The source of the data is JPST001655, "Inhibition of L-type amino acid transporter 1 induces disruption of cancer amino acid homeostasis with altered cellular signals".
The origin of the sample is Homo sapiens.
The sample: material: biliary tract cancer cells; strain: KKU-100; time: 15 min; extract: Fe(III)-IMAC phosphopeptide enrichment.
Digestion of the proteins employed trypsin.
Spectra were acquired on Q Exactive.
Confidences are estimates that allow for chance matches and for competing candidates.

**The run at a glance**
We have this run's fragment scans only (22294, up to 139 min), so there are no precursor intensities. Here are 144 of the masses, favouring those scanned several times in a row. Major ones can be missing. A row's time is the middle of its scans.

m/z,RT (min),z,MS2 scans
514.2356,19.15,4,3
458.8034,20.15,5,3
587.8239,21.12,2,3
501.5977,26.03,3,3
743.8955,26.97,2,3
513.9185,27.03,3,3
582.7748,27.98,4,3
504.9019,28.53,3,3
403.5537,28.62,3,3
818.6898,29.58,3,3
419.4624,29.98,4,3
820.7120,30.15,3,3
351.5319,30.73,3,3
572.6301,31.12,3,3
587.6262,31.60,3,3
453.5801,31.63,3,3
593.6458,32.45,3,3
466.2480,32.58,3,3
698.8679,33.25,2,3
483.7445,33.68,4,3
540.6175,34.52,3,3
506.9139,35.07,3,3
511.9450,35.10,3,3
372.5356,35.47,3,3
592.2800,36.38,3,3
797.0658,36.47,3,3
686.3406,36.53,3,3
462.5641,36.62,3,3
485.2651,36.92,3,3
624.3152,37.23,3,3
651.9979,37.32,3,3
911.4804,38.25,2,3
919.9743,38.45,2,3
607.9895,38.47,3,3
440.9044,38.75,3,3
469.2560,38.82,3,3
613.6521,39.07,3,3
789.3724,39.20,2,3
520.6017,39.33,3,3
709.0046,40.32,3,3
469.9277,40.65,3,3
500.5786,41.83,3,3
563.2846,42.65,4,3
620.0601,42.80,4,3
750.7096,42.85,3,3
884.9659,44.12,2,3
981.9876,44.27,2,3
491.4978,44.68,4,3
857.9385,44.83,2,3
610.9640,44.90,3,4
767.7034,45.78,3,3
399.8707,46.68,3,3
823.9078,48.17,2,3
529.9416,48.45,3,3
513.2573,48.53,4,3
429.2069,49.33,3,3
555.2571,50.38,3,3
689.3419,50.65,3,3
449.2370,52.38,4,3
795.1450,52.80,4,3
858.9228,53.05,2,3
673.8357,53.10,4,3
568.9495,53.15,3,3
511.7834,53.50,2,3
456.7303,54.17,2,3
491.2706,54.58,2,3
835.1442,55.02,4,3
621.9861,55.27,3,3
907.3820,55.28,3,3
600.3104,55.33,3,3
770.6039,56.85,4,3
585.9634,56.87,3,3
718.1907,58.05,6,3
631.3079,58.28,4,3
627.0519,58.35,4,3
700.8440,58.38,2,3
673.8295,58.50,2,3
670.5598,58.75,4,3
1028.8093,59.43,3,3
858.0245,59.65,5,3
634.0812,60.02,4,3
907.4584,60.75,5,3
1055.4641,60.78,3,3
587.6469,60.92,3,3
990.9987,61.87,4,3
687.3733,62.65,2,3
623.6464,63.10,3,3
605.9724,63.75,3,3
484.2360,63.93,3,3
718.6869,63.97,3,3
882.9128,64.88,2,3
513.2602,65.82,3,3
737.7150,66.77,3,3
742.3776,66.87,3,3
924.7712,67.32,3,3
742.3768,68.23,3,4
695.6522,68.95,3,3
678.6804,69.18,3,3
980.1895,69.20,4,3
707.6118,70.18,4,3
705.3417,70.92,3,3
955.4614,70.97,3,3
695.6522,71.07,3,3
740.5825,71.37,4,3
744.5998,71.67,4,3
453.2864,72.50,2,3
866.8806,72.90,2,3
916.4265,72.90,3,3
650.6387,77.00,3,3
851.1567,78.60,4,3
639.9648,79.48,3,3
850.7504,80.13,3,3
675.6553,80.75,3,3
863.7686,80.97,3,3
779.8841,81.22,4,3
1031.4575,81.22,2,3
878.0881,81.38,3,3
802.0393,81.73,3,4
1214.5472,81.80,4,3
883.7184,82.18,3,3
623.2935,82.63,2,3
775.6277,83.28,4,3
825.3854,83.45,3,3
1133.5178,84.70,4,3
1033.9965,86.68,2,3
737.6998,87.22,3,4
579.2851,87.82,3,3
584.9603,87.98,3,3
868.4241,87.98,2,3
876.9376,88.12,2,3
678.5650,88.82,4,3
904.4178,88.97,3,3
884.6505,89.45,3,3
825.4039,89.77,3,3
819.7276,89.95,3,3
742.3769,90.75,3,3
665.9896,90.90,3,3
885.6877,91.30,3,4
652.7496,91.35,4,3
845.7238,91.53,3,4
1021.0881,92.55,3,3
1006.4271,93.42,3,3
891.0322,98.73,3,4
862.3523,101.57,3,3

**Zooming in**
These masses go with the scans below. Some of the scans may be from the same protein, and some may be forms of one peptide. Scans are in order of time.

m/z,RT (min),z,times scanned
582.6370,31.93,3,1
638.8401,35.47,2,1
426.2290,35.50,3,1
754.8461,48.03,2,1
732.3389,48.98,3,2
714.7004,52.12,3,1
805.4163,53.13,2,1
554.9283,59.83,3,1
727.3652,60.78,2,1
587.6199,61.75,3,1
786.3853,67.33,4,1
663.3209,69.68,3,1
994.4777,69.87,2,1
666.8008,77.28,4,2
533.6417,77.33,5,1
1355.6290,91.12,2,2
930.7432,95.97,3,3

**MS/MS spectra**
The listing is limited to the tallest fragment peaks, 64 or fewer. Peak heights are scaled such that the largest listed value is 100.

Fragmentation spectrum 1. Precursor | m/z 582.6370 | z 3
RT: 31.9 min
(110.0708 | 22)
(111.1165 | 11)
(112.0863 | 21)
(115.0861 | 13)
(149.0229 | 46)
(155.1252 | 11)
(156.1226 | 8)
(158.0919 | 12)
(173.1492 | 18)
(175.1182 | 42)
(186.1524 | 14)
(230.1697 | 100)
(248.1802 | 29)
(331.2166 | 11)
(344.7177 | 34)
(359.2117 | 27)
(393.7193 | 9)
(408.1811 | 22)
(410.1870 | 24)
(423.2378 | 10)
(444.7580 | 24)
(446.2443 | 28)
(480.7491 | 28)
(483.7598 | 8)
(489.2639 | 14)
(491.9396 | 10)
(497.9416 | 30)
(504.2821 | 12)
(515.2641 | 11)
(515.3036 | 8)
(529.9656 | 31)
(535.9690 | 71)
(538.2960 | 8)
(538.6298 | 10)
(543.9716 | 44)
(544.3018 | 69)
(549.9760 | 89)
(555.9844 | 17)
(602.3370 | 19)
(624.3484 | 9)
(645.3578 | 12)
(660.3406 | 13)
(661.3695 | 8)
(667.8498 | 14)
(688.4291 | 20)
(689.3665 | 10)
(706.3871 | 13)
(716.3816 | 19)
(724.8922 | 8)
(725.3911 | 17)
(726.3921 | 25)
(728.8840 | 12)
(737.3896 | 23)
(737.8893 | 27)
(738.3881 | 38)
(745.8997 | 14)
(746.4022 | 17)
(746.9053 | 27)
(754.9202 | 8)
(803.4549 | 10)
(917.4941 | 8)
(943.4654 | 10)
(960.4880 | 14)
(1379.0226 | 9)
Assignment: [TMT6plex]-ESVGSRDSS[Phospho]K[TMT6plex]R
Estimated probability: 55%
Also possible: [TMT6plex]-ESVGSRDS[Phospho]SK[TMT6plex]R, 45%
Source protein: Microtubule-associated protein 1S (MAP1S, Q66K74)
Peaks accounted for (first sequence): 230.17 cleaved tag | 549.98 p-H3PO4+++ | 175.12 y1 | 344.72 y4-H3PO4++ | 480.75 b7++ | 446.24 b2 | 359.21 b1 | 112.09 R-NH3 immonium | 688.43 y4-H3PO4 | 602.34 b4 | 960.49 b7 | 158.09 y1-NH3 | 645.36 y10-H3PO4++ | 515.26 b8-H2O++ | 331.22 a1 | 943.47 b7-NH3 | 423.24 b6++ | 803.45 y5-H3PO4 | 689.37 b5 | 661.37 a5

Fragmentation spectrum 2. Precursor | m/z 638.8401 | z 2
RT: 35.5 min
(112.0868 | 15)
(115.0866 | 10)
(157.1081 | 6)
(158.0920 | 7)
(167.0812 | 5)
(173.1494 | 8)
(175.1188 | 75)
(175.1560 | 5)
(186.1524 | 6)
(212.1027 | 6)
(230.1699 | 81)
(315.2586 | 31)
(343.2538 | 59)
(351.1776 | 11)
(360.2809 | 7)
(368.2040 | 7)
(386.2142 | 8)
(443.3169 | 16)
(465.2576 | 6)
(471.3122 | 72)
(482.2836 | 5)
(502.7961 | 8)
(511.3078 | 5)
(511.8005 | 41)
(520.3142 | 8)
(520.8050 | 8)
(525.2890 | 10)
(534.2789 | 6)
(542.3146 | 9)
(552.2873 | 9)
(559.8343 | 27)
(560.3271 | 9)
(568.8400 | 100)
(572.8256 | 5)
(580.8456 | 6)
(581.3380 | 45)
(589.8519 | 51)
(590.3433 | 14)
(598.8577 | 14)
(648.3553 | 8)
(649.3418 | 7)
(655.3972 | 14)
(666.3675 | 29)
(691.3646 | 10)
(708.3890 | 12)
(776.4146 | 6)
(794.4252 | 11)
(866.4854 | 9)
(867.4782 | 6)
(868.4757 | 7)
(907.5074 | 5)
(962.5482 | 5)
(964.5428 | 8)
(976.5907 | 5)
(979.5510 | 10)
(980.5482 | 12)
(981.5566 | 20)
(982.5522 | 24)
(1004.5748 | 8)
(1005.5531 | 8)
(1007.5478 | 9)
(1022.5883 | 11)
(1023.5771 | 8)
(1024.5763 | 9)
Assignment: [TMT6plex]-LQPS[Phospho]PNRR
Estimated probability: 99%
Source protein: Arf-GAP with SH3 domain, ANK repeat and PH domain-containing protein 2 (ASAP2, O43150)
Peaks accounted for: 230.17 cleaved tag | 175.12 y1 | 471.31 b2 | 343.25 b1 | 589.85 p-H3PO4++ | 315.26 a1 | 443.32 a2 | 112.09 R-NH3 immonium | 708.39 y6-H3PO4 | 525.29 y4-NH3 | 542.31 y4 | 502.80 b7-H3PO4++ | 1004.57 b7-H3PO4 | 158.09 y1-NH3 | 368.20 PNR internal | 157.11 y1-H2O

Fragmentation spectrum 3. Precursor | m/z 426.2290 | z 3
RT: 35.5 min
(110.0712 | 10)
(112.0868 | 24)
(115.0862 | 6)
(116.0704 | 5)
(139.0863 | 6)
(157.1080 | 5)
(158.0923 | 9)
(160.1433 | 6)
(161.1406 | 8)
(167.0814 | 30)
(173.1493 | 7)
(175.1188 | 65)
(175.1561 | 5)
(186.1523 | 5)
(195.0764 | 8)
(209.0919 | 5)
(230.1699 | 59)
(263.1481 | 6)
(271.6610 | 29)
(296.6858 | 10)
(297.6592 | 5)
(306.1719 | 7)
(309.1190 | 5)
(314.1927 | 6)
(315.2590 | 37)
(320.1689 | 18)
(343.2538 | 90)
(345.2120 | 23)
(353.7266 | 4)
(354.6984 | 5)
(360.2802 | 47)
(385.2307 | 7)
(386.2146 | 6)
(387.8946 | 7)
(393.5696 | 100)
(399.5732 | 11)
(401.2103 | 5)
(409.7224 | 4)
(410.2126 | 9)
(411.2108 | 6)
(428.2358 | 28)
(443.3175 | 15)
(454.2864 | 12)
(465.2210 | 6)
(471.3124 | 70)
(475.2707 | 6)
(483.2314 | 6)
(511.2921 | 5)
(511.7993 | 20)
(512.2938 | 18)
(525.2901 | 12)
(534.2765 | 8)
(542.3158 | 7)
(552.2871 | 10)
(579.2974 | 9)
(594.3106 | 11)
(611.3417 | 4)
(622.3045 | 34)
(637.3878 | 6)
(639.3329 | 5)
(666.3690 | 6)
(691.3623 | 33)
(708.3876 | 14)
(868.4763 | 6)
The same neutral mass as scan 2, in a different charge state and at about the same time. Recurring here: scan 2's b1, b2, y1 and y4.
Assignment: [TMT6plex]-LQPS[Phospho]PNRR
Estimated probability: 99%
Source protein: Arf-GAP with SH3 domain, ANK repeat and PH domain-containing protein 2 (ASAP2, O43150)
Peaks accounted for: 393.57 p-H3PO4+++ | 343.25 b1 | 471.31 b2 | 175.12 y1 | 230.17 cleaved tag | 315.26 a1 | 271.66 y4++ | 428.24 y3-NH3 | 112.09 R-NH3 immonium | 443.32 a2 | 708.39 y6-H3PO4 | 525.29 y4-NH3 | 454.29 b2-NH3 | 158.09 y1-NH3 | 306.17 y5-H3PO4++ | 542.32 y4 | 637.39 b4-H3PO4 | 263.15 y4-NH3++ | 314.19 y2-NH3 | 157.11 y1-H2O | 354.70 y6-H3PO4++ | 611.34 y5-H3PO4

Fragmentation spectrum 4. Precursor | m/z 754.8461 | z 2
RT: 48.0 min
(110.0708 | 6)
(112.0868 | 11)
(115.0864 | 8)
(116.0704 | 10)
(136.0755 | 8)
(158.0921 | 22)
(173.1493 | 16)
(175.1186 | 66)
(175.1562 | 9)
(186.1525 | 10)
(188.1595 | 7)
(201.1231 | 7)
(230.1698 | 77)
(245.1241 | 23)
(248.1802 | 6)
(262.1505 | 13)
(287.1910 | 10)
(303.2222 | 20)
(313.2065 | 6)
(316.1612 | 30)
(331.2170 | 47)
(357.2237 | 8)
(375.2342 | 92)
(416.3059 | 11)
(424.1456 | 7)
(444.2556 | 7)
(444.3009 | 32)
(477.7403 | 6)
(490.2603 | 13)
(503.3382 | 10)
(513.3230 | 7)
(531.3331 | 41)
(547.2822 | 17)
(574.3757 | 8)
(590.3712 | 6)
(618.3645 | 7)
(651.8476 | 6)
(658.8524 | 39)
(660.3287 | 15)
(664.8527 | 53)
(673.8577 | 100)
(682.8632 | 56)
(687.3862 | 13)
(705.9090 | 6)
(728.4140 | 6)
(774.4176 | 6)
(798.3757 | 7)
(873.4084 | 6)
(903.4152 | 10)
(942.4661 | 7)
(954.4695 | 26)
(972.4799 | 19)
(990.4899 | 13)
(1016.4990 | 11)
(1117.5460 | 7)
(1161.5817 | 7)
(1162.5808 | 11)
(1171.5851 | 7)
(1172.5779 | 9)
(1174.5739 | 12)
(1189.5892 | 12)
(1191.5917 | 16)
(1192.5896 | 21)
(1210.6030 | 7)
Assignment: [TMT6plex]-TLSSS[Phospho]SM[Oxidation]DLSR
Estimated probability: 70%
Also possible: [TMT6plex]-TLSSSS[Phospho]M[Oxidation]DLSR, 25%
Source protein: Kinesin light chain 2 (KLC2, Q9H0B6)
Peaks accounted for (first sequence): 375.23 y3 | 230.17 cleaved tag | 175.12 y1 | 331.22 b1 | 531.33 b3 | 444.30 b2 | 245.12 y2-NH3 | 158.09 y1-NH3 | 303.22 a1 | 660.33 y6-CH4SO | 687.39 b5-H3PO4 | 490.26 y4 | 262.15 y2 | 416.31 a2 | 112.09 R-NH3 immonium | 503.34 a3 | 357.22 y3-H2O | 618.36 b4 | 513.32 b3-H2O | 774.42 b6-H3PO4 | 590.37 a4

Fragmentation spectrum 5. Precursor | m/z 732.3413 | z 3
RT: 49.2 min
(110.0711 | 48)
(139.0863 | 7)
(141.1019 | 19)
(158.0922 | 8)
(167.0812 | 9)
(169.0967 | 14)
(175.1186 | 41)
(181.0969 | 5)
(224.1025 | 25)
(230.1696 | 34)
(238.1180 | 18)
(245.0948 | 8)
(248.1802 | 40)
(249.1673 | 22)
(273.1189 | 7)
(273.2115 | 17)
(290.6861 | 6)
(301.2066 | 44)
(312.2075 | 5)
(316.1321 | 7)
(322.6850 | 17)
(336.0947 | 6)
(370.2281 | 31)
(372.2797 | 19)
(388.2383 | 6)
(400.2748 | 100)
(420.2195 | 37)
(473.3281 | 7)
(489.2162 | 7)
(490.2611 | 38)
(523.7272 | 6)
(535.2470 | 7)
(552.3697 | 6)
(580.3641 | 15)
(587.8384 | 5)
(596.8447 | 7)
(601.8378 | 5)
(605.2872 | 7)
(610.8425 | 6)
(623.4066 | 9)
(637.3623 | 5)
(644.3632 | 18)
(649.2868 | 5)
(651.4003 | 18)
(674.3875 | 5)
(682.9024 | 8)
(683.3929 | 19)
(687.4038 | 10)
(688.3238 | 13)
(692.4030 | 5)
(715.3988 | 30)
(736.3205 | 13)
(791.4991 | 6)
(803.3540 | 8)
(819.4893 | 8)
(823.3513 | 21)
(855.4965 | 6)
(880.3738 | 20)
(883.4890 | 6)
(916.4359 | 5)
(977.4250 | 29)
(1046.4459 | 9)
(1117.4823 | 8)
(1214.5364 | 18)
Assignment: [TMT6plex]-AVPM[Oxidation]APAPAS[Phospho]PGSSNDSSAR
Estimated probability: 99%
Source protein: Microtubule-associated protein 1S (MAP1S, Q66K74)
Peaks accounted for: 400.27 b2 | 301.21 b1 | 175.12 y1 | 420.22 y4 | 230.17 cleaved tag | 715.40 b5 | 977.43 y10 | 823.35 y8 | 880.37 y9 | 141.10 AP-CO internal | 372.28 a2 | 644.36 b4 | 651.40 b5-CH4SO | 1214.54 y13-H3PO4 | 273.21 a1 | 580.36 b4-CH4SO | 169.10 AP internal | 736.32 y7 | 687.40 a5 | 1046.45 y11-H3PO4 | 158.09 y1-NH3 | 245.09 PM[Oxidation] internal | 1117.48 y12-H3PO4 | 819.49 b7-CH4SO | 535.25 y5 | 316.13 PM[Oxidation]A internal | 489.22 y10++ | 883.49 b7 | 336.09 PAS[Phospho] internal | 855.50 a7 | 523.73 y11-H3PO4++ | 649.29 y6

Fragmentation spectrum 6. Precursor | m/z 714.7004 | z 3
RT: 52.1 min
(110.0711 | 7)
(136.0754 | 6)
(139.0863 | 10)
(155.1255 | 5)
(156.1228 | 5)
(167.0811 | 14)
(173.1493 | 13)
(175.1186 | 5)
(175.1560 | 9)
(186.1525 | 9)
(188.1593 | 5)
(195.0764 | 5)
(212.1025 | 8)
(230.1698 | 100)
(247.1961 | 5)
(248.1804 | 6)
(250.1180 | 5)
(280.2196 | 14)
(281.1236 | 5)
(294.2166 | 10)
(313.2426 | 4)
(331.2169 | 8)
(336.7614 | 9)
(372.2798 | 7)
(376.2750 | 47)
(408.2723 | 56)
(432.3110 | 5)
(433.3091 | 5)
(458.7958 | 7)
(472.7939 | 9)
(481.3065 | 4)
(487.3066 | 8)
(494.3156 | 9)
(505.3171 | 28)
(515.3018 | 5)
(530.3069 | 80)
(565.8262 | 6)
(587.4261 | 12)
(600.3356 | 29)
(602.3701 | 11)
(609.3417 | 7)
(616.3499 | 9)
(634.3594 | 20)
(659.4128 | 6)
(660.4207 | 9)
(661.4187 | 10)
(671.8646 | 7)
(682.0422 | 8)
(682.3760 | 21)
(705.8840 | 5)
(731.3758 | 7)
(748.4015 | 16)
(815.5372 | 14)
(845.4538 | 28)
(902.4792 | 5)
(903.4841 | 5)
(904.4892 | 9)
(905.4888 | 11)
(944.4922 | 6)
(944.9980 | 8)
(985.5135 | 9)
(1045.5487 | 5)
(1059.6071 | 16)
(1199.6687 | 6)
Assignment: [TMT6plex]-K[TMT6plex]LDEDAS[Phospho]PNEEK[TMT6plex]
Estimated probability: 99%
Source protein: Kinesin light chain 2 (KLC2, Q9H0B6)
Peaks accounted for: 230.17 cleaved tag | 530.31 b5++ | 408.27 b3++ | 376.28 y1 | 600.34 b7-H3PO4++ | 845.45 y5 | 505.32 y2 | 634.36 y3 | 1059.61 b5 | 748.40 y4 | 815.54 b3 | 587.43 b1 | 294.22 b1++ | 616.35 y3-H2O | 985.51 y7-H3PO4 | 472.79 b4++ | 682.04 p-H3PO4+++ | 487.31 y2-H2O | 212.10 PN internal | 731.38 y4-NH3 | 1199.67 b7-H3PO4 | 565.83 b6++ | 705.88 b9-H3PO4++

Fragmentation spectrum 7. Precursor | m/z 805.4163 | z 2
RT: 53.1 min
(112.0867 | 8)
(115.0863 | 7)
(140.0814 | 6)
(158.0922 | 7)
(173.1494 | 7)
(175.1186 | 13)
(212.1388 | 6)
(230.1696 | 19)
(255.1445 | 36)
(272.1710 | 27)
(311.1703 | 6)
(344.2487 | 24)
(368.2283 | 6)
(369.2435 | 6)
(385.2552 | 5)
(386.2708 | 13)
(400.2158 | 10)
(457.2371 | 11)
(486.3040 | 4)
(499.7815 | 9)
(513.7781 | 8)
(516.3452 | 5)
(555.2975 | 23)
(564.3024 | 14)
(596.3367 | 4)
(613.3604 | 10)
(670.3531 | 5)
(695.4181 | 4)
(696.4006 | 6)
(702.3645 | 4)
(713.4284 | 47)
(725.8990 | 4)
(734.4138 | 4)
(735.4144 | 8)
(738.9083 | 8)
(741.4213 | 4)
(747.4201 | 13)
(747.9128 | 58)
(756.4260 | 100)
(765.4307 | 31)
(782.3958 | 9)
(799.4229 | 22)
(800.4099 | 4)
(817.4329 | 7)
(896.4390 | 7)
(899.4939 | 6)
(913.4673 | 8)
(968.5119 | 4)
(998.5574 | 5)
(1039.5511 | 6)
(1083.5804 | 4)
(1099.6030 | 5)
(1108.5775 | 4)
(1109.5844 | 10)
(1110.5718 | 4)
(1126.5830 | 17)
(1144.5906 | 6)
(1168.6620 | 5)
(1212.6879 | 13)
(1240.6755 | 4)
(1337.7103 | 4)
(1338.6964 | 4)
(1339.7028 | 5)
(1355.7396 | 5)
Assignment: [TMT6plex]-RSAS[Phospho]ADNLTLPR
Estimated probability: 98%
Source protein: Cyclin-Y (CCNY, Q8ND76)
Peaks accounted for: 756.43 p-H3PO4++ | 713.43 y6 | 255.14 y2-NH3 | 272.17 y2 | 799.42 b6-H3PO4 | 230.17 cleaved tag | 1126.58 y11-H3PO4 | 564.30 b9-H3PO4++ | 175.12 y1 | 386.27 b1 | 457.24 b7-H3PO4++ | 613.36 b4-H3PO4 | 400.22 b6-H3PO4++ | 513.78 b8-H3PO4++ | 913.47 b7-H3PO4 | 112.09 R-NH3 immonium | 158.09 y1-NH3 | 1039.55 y10-H3PO4 | 368.23 y3-NH3 | 899.49 y8 | 696.40 y6-NH3 | 516.35 a3 | 385.26 y3 | 695.42 y6-H2O | 486.30 y4 | 968.51 y9-H3PO4 | 1240.68 b10-H3PO4

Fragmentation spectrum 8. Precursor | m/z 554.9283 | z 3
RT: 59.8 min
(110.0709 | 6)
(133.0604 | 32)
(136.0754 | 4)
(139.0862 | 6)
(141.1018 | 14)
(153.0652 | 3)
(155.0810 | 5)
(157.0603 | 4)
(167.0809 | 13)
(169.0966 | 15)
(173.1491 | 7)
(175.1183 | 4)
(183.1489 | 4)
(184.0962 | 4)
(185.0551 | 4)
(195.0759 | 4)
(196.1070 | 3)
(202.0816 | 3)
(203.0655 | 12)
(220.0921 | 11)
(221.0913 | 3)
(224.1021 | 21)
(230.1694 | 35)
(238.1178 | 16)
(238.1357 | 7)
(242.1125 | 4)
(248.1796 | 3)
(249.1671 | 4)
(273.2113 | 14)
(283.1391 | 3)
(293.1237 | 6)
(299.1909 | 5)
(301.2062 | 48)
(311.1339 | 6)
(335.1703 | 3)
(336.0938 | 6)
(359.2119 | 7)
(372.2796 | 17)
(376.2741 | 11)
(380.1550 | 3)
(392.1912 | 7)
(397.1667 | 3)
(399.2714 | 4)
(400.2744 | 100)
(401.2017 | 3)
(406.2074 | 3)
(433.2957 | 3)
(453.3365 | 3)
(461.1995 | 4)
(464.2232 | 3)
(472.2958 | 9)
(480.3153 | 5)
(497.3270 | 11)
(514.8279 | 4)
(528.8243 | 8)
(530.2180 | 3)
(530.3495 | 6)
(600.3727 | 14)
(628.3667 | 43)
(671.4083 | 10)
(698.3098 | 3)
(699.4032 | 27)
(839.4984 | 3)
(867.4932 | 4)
Assignment: [TMT6plex]-AVPMAPAPAS[Phospho]PGSSN
Estimated probability: 95%
Source protein: Microtubule-associated protein 1S (MAP1S, Q66K74)
Peaks accounted for: 400.27 b2 | 301.21 b1 | 628.37 b4 | 230.17 cleaved tag | 133.06 y1 | 699.40 b5 | 224.10 PGS-H2O internal | 372.28 a2 | 169.10 AP internal | 141.10 AP-CO internal | 273.21 a1 | 600.37 a4 | 203.07 y2-NH3 | 220.09 y2 | 497.33 b3 | 671.41 a5 | 336.09 PAS[Phospho] internal | 155.08 PG internal | 242.11 PGS internal | 461.20 y5 | 867.49 b7 | 202.08 y2-H2O | 530.22 y6-H3PO4 | 698.31 y8-H3PO4 | 839.50 a7

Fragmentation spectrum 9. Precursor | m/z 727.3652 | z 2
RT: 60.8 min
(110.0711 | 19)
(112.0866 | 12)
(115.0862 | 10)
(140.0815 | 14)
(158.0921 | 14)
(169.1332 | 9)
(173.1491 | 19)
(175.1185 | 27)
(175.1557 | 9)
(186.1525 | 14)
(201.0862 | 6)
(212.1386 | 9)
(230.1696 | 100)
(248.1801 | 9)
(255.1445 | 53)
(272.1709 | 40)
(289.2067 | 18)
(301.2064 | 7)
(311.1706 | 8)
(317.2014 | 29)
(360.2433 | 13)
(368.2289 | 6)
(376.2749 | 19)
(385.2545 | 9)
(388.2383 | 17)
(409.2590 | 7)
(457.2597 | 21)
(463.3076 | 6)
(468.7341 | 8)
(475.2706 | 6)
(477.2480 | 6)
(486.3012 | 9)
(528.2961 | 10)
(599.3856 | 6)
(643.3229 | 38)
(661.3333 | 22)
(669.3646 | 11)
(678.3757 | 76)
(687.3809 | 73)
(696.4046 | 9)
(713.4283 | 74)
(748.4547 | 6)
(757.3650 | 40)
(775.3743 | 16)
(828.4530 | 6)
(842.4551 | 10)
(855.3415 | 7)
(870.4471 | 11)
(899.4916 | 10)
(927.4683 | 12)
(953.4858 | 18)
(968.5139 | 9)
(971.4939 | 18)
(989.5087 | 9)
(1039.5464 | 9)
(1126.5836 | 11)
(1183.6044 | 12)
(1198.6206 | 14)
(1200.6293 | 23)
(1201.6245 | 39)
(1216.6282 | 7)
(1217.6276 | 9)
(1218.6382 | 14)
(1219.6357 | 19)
Relative to scan 7, the neutral mass is about 156.10 Da lighter. Shared peaks include that scan's y1, y2, y3, y4, y6 and y8.
Assignment: [TMT6plex]-SAS[Phospho]ADNLTLPR
Estimated probability: 99%
Source protein: Cyclin-Y (CCNY, Q8ND76)
Peaks accounted for: 230.17 cleaved tag | 678.38 p-H3PO4++ | 713.43 y6 | 255.14 y2-NH3 | 272.17 y2 | 757.37 b6-H3PO4 | 643.32 b5-H3PO4 | 317.20 b1 | 175.12 y1 | 457.26 b3-H3PO4 | 289.21 a1 | 971.49 b8-H3PO4 | 388.24 b2 | 158.09 y1-NH3 | 360.24 a2 | 112.09 R-NH3 immonium | 870.45 b7-H3PO4 | 528.30 b4-H3PO4 | 899.49 y8 | 968.51 y9-H3PO4 | 486.30 y4 | 385.25 y3 | 696.40 y6-NH3 | 1039.55 y10-H3PO4 | 855.34 b6 | 368.23 y3-NH3 | 828.45 y7 | 599.39 y5

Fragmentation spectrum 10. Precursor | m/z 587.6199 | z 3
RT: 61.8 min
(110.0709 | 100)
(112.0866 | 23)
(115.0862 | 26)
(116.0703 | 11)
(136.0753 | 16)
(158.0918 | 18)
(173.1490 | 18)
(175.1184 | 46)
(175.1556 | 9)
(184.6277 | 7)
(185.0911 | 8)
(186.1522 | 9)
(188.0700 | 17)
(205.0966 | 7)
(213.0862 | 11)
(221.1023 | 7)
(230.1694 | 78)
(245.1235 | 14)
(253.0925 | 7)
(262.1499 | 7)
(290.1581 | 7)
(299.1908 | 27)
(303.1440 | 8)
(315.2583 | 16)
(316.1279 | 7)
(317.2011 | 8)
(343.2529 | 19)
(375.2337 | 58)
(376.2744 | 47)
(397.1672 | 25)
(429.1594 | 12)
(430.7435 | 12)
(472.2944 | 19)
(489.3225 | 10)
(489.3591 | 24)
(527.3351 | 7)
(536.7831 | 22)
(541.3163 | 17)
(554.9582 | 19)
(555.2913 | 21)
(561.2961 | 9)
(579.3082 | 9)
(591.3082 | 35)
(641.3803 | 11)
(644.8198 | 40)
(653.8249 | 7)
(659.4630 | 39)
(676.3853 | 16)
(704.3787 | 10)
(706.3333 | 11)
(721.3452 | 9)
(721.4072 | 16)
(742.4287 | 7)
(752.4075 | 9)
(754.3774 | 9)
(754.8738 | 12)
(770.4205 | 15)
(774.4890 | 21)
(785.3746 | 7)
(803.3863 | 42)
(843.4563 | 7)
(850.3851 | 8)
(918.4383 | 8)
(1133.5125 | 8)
Assignment: [TMT6plex]-LES[Phospho]YRPDTDLSR
Estimated probability: 99%
Source protein: Cyclin-Y (CCNY, Q8ND76)
Peaks accounted for: 230.17 cleaved tag | 375.23 y3 | 175.12 y1 | 803.39 y7 | 644.82 b9-H3PO4++ | 591.31 y5 | 112.09 R-NH3 immonium | 536.78 b7-H3PO4++ | 555.29 p-H3PO4+++ 13C | 343.25 b1 | 554.96 p-H3PO4+++ | 472.29 b2 | 158.09 y1-NH3 | 541.32 b3-H3PO4 | 136.08 Y immonium | 315.26 a1 | 245.12 y2-NH3 | 430.74 b5-H3PO4++ | 429.16 PDTD internal | 706.33 y6 | 704.38 b4-H3PO4 | 785.37 y7-H2O | 262.15 y2

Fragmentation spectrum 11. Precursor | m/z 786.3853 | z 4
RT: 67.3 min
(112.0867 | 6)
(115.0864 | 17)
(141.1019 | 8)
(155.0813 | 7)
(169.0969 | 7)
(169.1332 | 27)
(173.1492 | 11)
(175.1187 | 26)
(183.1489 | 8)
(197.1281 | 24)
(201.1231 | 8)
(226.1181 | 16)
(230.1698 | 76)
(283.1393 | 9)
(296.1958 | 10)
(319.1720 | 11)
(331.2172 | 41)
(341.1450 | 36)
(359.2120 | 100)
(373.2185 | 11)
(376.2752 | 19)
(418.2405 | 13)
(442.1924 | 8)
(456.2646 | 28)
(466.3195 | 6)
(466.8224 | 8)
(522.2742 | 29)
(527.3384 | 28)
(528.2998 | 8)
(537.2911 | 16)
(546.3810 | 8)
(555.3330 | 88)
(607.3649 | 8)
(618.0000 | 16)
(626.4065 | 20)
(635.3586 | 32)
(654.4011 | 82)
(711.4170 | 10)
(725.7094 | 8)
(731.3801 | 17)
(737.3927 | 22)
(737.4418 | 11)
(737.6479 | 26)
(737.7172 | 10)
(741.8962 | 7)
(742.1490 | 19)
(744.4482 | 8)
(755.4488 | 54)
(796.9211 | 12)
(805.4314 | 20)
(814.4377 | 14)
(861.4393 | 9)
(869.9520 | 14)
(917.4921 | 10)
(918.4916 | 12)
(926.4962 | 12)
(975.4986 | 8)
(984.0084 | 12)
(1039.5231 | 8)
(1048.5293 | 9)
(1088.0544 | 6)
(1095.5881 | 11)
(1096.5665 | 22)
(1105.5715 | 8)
Assignment: [TMT6plex]-EPVVTPQDLEGPGRAES[Phospho]K[TMT6plex]ES[Phospho]VGSR
Estimated probability: 80%
Also possible: [TMT6plex]-EPVVT[Phospho]PQDLEGPGRAESK[TMT6plex]ES[Phospho]VGSR, 5%
Source protein: Microtubule-associated protein 1S (MAP1S, Q66K74)
Peaks accounted for (first sequence): 359.21 b1 | 555.33 b3 | 654.40 b4 | 230.17 cleaved tag | 755.45 b5 | 331.22 a1 | 341.15 PQD internal | 527.34 a3 | 456.26 b2 | 175.12 y1 | 626.41 a4 | 418.24 y4 | 737.44 b5-H2O | 319.17 y3 | 1095.59 b8 | 296.20 PVV internal | 442.19 TPQD internal | 112.09 R-NH3 immonium

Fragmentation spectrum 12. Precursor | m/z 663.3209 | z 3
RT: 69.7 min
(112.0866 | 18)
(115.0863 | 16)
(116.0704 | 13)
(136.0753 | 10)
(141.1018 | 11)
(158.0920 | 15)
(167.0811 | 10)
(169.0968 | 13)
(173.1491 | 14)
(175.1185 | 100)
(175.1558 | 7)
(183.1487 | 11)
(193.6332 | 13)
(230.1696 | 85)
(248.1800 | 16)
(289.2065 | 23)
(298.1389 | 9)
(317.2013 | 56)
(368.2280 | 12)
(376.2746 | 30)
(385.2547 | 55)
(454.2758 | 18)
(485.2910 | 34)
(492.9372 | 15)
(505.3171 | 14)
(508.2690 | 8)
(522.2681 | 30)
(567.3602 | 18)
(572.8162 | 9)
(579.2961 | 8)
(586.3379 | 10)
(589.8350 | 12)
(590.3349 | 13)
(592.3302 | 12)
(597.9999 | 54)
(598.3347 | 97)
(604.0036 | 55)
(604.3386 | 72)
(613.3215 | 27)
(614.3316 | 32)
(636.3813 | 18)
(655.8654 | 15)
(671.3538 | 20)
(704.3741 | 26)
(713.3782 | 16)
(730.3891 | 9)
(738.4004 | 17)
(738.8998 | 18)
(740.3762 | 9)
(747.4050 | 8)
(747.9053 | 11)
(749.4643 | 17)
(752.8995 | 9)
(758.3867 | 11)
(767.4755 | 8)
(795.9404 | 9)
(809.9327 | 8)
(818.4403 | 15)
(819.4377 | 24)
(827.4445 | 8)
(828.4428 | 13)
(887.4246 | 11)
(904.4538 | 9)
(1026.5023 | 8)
Assignment: [TMT6plex]-SPAEGSERLS[Phospho]LS[Phospho]PLR
Estimated probability: 99%
Source protein: Microtubule-associated protein 1S (MAP1S, Q66K74)
Peaks accounted for: 175.12 y1 | 230.17 cleaved tag | 317.20 b1 | 385.25 y3 | 485.29 b3 | 614.33 b4 | 522.27 b8++ | 613.32 b10-H3PO4++ | 289.21 a1 | 671.35 b5 | 454.28 y4-H3PO4 | 112.09 R-NH3 immonium | 567.36 y5-H3PO4 | 158.09 y1-NH3 | 368.23 y3-NH3 | 758.39 b6 | 887.42 b7 | 586.34 a4 | 298.14 PAE internal | 730.39 a6 | 740.38 b6-H2O | 1026.50 b8-NH3

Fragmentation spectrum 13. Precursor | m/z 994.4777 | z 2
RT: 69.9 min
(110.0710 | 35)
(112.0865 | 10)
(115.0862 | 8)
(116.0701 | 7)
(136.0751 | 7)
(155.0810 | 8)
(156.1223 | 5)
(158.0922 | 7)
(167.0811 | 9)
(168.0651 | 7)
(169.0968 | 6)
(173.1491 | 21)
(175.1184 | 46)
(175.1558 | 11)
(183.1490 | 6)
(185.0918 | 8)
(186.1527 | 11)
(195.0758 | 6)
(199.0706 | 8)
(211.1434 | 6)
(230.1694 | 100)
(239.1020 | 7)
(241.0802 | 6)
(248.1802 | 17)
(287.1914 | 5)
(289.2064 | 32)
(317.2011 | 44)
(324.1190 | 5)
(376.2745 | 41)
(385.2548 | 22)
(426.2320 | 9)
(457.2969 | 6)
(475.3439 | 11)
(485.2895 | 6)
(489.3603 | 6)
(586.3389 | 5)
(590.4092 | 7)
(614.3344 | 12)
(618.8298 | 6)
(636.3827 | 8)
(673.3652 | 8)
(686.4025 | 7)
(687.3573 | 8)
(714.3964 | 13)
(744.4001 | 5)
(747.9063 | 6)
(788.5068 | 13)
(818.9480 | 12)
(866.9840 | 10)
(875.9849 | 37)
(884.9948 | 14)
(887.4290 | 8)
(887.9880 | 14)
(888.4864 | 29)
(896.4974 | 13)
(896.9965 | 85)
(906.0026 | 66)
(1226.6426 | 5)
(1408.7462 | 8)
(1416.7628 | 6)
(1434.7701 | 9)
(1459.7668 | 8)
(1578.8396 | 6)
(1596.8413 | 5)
Same neutral mass as scan 12, at another charge and at about the same time. The peaks in common include scan 12's b1, b3, b4, b7, y1 and y3.
Assignment: [TMT6plex]-SPAEGSERLS[Phospho]LS[Phospho]PLR
Estimated probability: 70%
Also possible: [TMT6plex]-SPAEGS[Phospho]ERLSLS[Phospho]PLR, 15%
Source protein: Microtubule-associated protein 1S (MAP1S, Q66K74)
Peaks accounted for (first sequence): 230.17 cleaved tag | 175.12 y1 | 317.20 b1 | 289.21 a1 | 385.25 y3 | 614.33 b4 | 112.09 R-NH3 immonium | 887.43 b7 | 158.09 y1-NH3 | 457.30 a3 | 485.29 b3 | 586.34 a4

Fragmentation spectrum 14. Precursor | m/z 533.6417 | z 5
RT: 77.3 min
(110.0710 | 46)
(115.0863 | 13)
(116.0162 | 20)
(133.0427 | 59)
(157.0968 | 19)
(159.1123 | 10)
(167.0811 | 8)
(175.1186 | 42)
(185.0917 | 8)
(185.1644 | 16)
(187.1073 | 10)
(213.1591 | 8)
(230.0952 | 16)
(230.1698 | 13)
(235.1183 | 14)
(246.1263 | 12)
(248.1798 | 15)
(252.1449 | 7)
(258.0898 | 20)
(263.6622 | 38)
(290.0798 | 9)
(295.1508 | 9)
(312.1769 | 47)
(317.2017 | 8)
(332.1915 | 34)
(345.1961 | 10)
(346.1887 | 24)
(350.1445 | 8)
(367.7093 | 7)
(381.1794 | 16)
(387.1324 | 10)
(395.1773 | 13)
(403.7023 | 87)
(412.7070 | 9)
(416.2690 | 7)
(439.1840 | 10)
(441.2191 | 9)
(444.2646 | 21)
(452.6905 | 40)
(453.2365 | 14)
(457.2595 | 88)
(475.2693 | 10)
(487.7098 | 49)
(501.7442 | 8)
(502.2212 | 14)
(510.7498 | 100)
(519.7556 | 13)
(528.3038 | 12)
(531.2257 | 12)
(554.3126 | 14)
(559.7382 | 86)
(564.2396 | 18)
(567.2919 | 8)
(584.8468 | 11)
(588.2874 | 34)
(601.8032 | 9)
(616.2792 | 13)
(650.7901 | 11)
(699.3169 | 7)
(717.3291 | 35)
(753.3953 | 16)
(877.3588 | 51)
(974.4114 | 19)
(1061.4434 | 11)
Assignment: [TMT6plex]-SAS[Phospho]PHDVDLC[Carbamidomethyl]LVSPC[Carbamidomethyl]EFEHR
Estimated probability: 95%
Source protein: Microtubule-associated protein 1S (MAP1S, Q66K74)
Peaks accounted for: 510.75 b8-H3PO4++ | 457.26 b3-H3PO4 | 403.70 b6-H3PO4++ | 559.74 b8++ | 133.04 C(cam) immonium | 877.36 y6 | 487.71 y7++ | 312.18 y2 | 110.07 H immonium | 175.12 y1 | 452.69 b6++ | 717.33 y5 | 588.29 y4 | 346.19 b5-H3PO4++ | 258.09 PC[Carbamidomethyl] internal | 157.10 SP-CO internal | 974.41 y7 | 564.24 PHDVD internal | 185.16 LV-CO internal | 230.10 PC[Carbamidomethyl]-CO internal | 453.24 b7-H3PO4++ | 502.22 b7++ | 235.12 PH internal | 554.31 b4-H3PO4 | 395.18 b5++ | 616.28 b9++ | 230.17 cleaved tag | 531.23 y8++ | 1061.44 y8 | 159.11 VS-CO internal | 187.11 VS internal | 439.18 y6++ | 387.13 PC[Carbamidomethyl]E internal | 441.22 y3 | 295.15 y2-NH3 | 290.08 C[Carbamidomethyl]E internal | 167.08 SP-H2O internal | 317.20 b1 | 213.16 LV internal | 350.14 PHD internal | 567.29 b9-H3PO4++ | 185.09 SP internal | 699.32 y5-H2O

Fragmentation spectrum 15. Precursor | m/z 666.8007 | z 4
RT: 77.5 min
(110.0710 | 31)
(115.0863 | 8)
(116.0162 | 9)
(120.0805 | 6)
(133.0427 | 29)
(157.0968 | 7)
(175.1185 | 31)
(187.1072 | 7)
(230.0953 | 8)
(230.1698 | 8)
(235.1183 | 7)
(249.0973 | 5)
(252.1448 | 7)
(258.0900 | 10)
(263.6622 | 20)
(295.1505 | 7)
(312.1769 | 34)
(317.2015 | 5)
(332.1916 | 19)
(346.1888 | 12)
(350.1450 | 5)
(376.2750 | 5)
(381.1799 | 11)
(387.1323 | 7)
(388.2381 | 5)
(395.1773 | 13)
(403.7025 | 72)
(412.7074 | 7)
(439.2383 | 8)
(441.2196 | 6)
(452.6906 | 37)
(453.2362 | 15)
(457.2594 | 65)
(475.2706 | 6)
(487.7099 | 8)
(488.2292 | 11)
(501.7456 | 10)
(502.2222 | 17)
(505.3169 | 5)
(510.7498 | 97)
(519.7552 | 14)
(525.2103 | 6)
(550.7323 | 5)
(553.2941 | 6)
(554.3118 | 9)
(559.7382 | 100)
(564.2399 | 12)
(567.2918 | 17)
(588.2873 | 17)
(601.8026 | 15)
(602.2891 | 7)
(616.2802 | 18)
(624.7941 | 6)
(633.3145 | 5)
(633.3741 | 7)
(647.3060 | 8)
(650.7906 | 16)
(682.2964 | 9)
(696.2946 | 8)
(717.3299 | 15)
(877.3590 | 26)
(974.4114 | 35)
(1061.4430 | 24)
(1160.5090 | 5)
The same neutral mass as scan 14, at another charge and at about the same time. Recurring here: that scan's y2, y3, y4, y5, y6, y7, y7++ and y8.
Assignment: [TMT6plex]-SAS[Phospho]PHDVDLC[Carbamidomethyl]LVSPC[Carbamidomethyl]EFEHR
Estimated probability: 99%
Source protein: Microtubule-associated protein 1S (MAP1S, Q66K74)
Peaks accounted for: 559.74 b8++ | 510.75 b8-H3PO4++ | 403.70 b6-H3PO4++ | 457.26 b3-H3PO4 | 452.69 b6++ | 974.41 y7 | 312.18 y2 | 110.07 H immonium | 175.12 y1 | 133.04 C(cam) immonium | 877.36 y6 | 1061.44 y8 | 616.28 b9++ | 567.29 b9-H3PO4++ | 588.29 y4 | 502.22 b7++ | 717.33 y5 | 453.24 b7-H3PO4++ | 395.18 b5++ | 346.19 b5-H3PO4++ | 564.24 PHDVD internal | 258.09 PC[Carbamidomethyl] internal | 554.31 b4-H3PO4 | 647.31 b10-H3PO4++ | 696.29 b10++ | 230.17 cleaved tag | 230.10 PC[Carbamidomethyl]-CO internal | 487.71 y7++ | 235.12 PH internal | 387.13 PC[Carbamidomethyl]E internal | 295.15 y2-NH3 | 187.11 VS internal | 120.08 F immonium | 441.22 y3 | 388.24 b2 | 350.15 PHD internal | 317.20 b1 | 550.73 b8-H2O++ | 1160.51 y9

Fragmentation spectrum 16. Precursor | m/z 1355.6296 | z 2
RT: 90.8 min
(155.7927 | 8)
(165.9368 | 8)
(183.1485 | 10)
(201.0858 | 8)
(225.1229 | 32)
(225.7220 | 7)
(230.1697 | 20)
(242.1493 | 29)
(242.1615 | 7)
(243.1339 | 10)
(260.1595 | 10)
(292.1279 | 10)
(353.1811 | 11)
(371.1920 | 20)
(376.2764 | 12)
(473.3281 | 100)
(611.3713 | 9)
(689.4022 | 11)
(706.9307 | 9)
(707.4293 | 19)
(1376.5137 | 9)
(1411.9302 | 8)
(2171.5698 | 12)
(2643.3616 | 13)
Assignment: [Acetyl]-SLQYGAEETPLAGS[Phospho]YGAADSFPK[TMT6plex]
Estimated probability: 30%
Also possible: [Acetyl]-SLQYGAEETPLAGSY[Phospho]GAADSFPK[TMT6plex], 15%; [Acetyl]-SLQYGAEET[Phospho]PLAGSYGAADSFPK[TMT6plex], 10%
Source protein: Ras-related GTP-binding protein C (RRAGC, Q9HB90), if the peptide is right
Peaks accounted for (first sequence): 473.33 y2 | 225.12 b2-H2O | 242.15 LQ internal | 371.19 b3 | 230.17 cleaved tag | 707.43 y4 | 376.28 y1 | 353.18 b3-H2O | 292.13 QY internal | 243.13 b2 | 201.09 AE internal

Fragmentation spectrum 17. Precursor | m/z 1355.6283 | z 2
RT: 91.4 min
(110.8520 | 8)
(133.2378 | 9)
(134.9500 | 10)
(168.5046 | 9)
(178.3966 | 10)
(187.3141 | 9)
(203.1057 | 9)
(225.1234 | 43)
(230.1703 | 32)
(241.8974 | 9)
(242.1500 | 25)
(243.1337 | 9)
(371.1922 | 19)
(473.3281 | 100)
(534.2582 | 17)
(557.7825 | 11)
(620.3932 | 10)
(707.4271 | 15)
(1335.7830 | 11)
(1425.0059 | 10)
Assignment: [Acetyl]-SLQYGAEETPLAGS[Phospho]YGAADSFPK[TMT6plex]
Estimated probability: 40%
Also possible: [Acetyl]-SLQYGAEETPLAGSY[Phospho]GAADSFPK[TMT6plex], 25%; [Acetyl]-SLQYGAEET[Phospho]PLAGSYGAADSFPK[TMT6plex], 20%
Source protein: Ras-related GTP-binding protein C (RRAGC, Q9HB90)
Peaks accounted for (first sequence): 473.33 y2 | 225.12 b2-H2O | 230.17 cleaved tag | 242.15 LQ internal | 371.19 b3 | 534.26 b4 | 707.43 y4 | 620.39 y3 | 243.13 b2

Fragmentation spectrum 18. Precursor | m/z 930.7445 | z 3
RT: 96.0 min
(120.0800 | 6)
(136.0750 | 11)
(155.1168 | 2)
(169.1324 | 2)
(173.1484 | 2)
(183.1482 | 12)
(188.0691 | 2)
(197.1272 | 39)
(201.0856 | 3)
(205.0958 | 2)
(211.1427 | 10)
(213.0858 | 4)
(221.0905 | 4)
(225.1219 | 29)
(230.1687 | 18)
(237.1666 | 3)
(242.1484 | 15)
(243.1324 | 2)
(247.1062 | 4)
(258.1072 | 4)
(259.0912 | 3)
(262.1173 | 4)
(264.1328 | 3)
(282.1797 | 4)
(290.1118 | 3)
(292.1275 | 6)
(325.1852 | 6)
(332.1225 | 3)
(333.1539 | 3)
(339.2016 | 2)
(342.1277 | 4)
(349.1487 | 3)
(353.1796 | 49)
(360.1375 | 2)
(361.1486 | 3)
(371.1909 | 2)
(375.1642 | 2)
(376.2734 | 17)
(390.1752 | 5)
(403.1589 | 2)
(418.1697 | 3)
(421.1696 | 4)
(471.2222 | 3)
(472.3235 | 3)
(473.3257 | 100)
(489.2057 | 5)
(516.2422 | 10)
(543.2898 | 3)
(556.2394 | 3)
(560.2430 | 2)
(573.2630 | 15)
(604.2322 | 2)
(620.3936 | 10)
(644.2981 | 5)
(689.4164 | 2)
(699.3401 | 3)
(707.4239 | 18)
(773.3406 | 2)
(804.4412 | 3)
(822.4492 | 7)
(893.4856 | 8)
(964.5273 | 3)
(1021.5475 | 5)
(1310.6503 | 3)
Assignment: [Acetyl]-S[Phospho]LQYGAEET[Phospho]PLAGSYGAADSFPK[TMT6plex]
Estimated probability: 45%
Also possible: [Acetyl]-S[Phospho]LQYGAEETPLAGS[Phospho]YGAADSFPK[TMT6plex], 40%; [Acetyl]-SLQYGAEET[Phospho]PLAGS[Phospho]YGAADSFPK[TMT6plex], 10%
Source protein: Ras-related GTP-binding protein C (RRAGC, Q9HB90)
Peaks accounted for (first sequence): 473.33 y2 | 353.18 b3-H3PO4 | 225.12 b2-H3PO4 | 707.42 y4 | 230.17 cleaved tag | 376.27 y1 | 573.26 b5-H3PO4 | 242.15 LQ internal | 183.15 PL-CO internal | 136.08 Y immonium | 211.14 PL internal | 620.39 y3 | 516.24 b4-H3PO4 | 893.49 y6 | 822.45 y5 | 292.13 QY internal | 120.08 F immonium | 1021.55 y8 | 644.30 b6-H3PO4 | 282.18 PLA internal | 421.17 YGAE internal | 221.09 YG internal | 258.11 GAE internal | 237.17 y2++ | 804.44 y5-H2O | 349.15 QYG internal | 259.09 EE internal | 1310.65 y11-H2O | 964.53 y7 | 201.09 AE internal | 264.13 QY-CO internal | 773.34 b7-H3PO4 | 339.20 PLAG internal | 689.42 y4-H2O

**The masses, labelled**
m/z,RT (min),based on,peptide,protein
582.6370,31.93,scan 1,[TMT6plex]-ESVGSRDSS[Phospho]K[TMT6plex]R (site uncertain),MAP1S
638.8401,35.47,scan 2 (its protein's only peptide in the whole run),[TMT6plex]-LQPS[Phospho]PNRR,ASAP2 (rests on one peptide)
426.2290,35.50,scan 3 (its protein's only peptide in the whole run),[TMT6plex]-LQPS[Phospho]PNRR,ASAP2 (rests on one peptide)
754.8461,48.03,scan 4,[TMT6plex]-TLSSS[Phospho]SM[Oxidation]DLSR (site uncertain),KLC2
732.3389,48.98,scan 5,[TMT6plex]-AVPM[Oxidation]APAPAS[Phospho]PGSSNDSSAR,MAP1S
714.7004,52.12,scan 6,[TMT6plex]-K[TMT6plex]LDEDAS[Phospho]PNEEK[TMT6plex],KLC2
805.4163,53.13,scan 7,[TMT6plex]-RSAS[Phospho]ADNLTLPR,CCNY
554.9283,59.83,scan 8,[TMT6plex]-AVPMAPAPAS[Phospho]PGSSN,MAP1S
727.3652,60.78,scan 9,[TMT6plex]-SAS[Phospho]ADNLTLPR,CCNY
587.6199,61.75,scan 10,[TMT6plex]-LES[Phospho]YRPDTDLSR,CCNY
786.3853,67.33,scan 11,[TMT6plex]-EPVVTPQDLEGPGRAES[Phospho]K[TMT6plex]ES[Phospho]VGSR (site uncertain),MAP1S
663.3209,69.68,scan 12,[TMT6plex]-SPAEGSERLS[Phospho]LS[Phospho]PLR,MAP1S
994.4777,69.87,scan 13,[TMT6plex]-SPAEGSERLS[Phospho]LS[Phospho]PLR (site uncertain),MAP1S
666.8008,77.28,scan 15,[TMT6plex]-SAS[Phospho]PHDVDLC[Carbamidomethyl]LVSPC[Carbamidomethyl]EFEHR,MAP1S
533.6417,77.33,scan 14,[TMT6plex]-SAS[Phospho]PHDVDLC[Carbamidomethyl]LVSPC[Carbamidomethyl]EFEHR,MAP1S
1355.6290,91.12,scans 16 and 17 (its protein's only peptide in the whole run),[Acetyl]-SLQYGAEETPLAGS[Phospho]YGAADSFPK[TMT6plex] (site uncertain),RRAGC (rests on one peptide)
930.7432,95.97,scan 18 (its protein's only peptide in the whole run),[Acetyl]-S[Phospho]LQYGAEET[Phospho]PLAGSYGAADSFPK[TMT6plex] (site uncertain),RRAGC (rests on one peptide)

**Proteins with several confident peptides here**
- Scans 1, 5, 8, 11, 12, 13, 14 and 15: 6 peptides of Microtubule-associated protein 1S (MAP1S, Q66K74). These scans cover residues 456-484, 646-660, 729-748 and 750-769 of its 1059 residues.
- Scans 4 and 6: 2 peptides of Kinesin light chain 2 (KLC2, Q9H0B6). These scans cover residues 145-156 and 606-616 of its 622 residues.
- Scans 7, 9 and 10: 3 peptides of Cyclin-Y (CCNY, Q8ND76). These scans cover residues 23-34 and 323-334 of its 341 residues.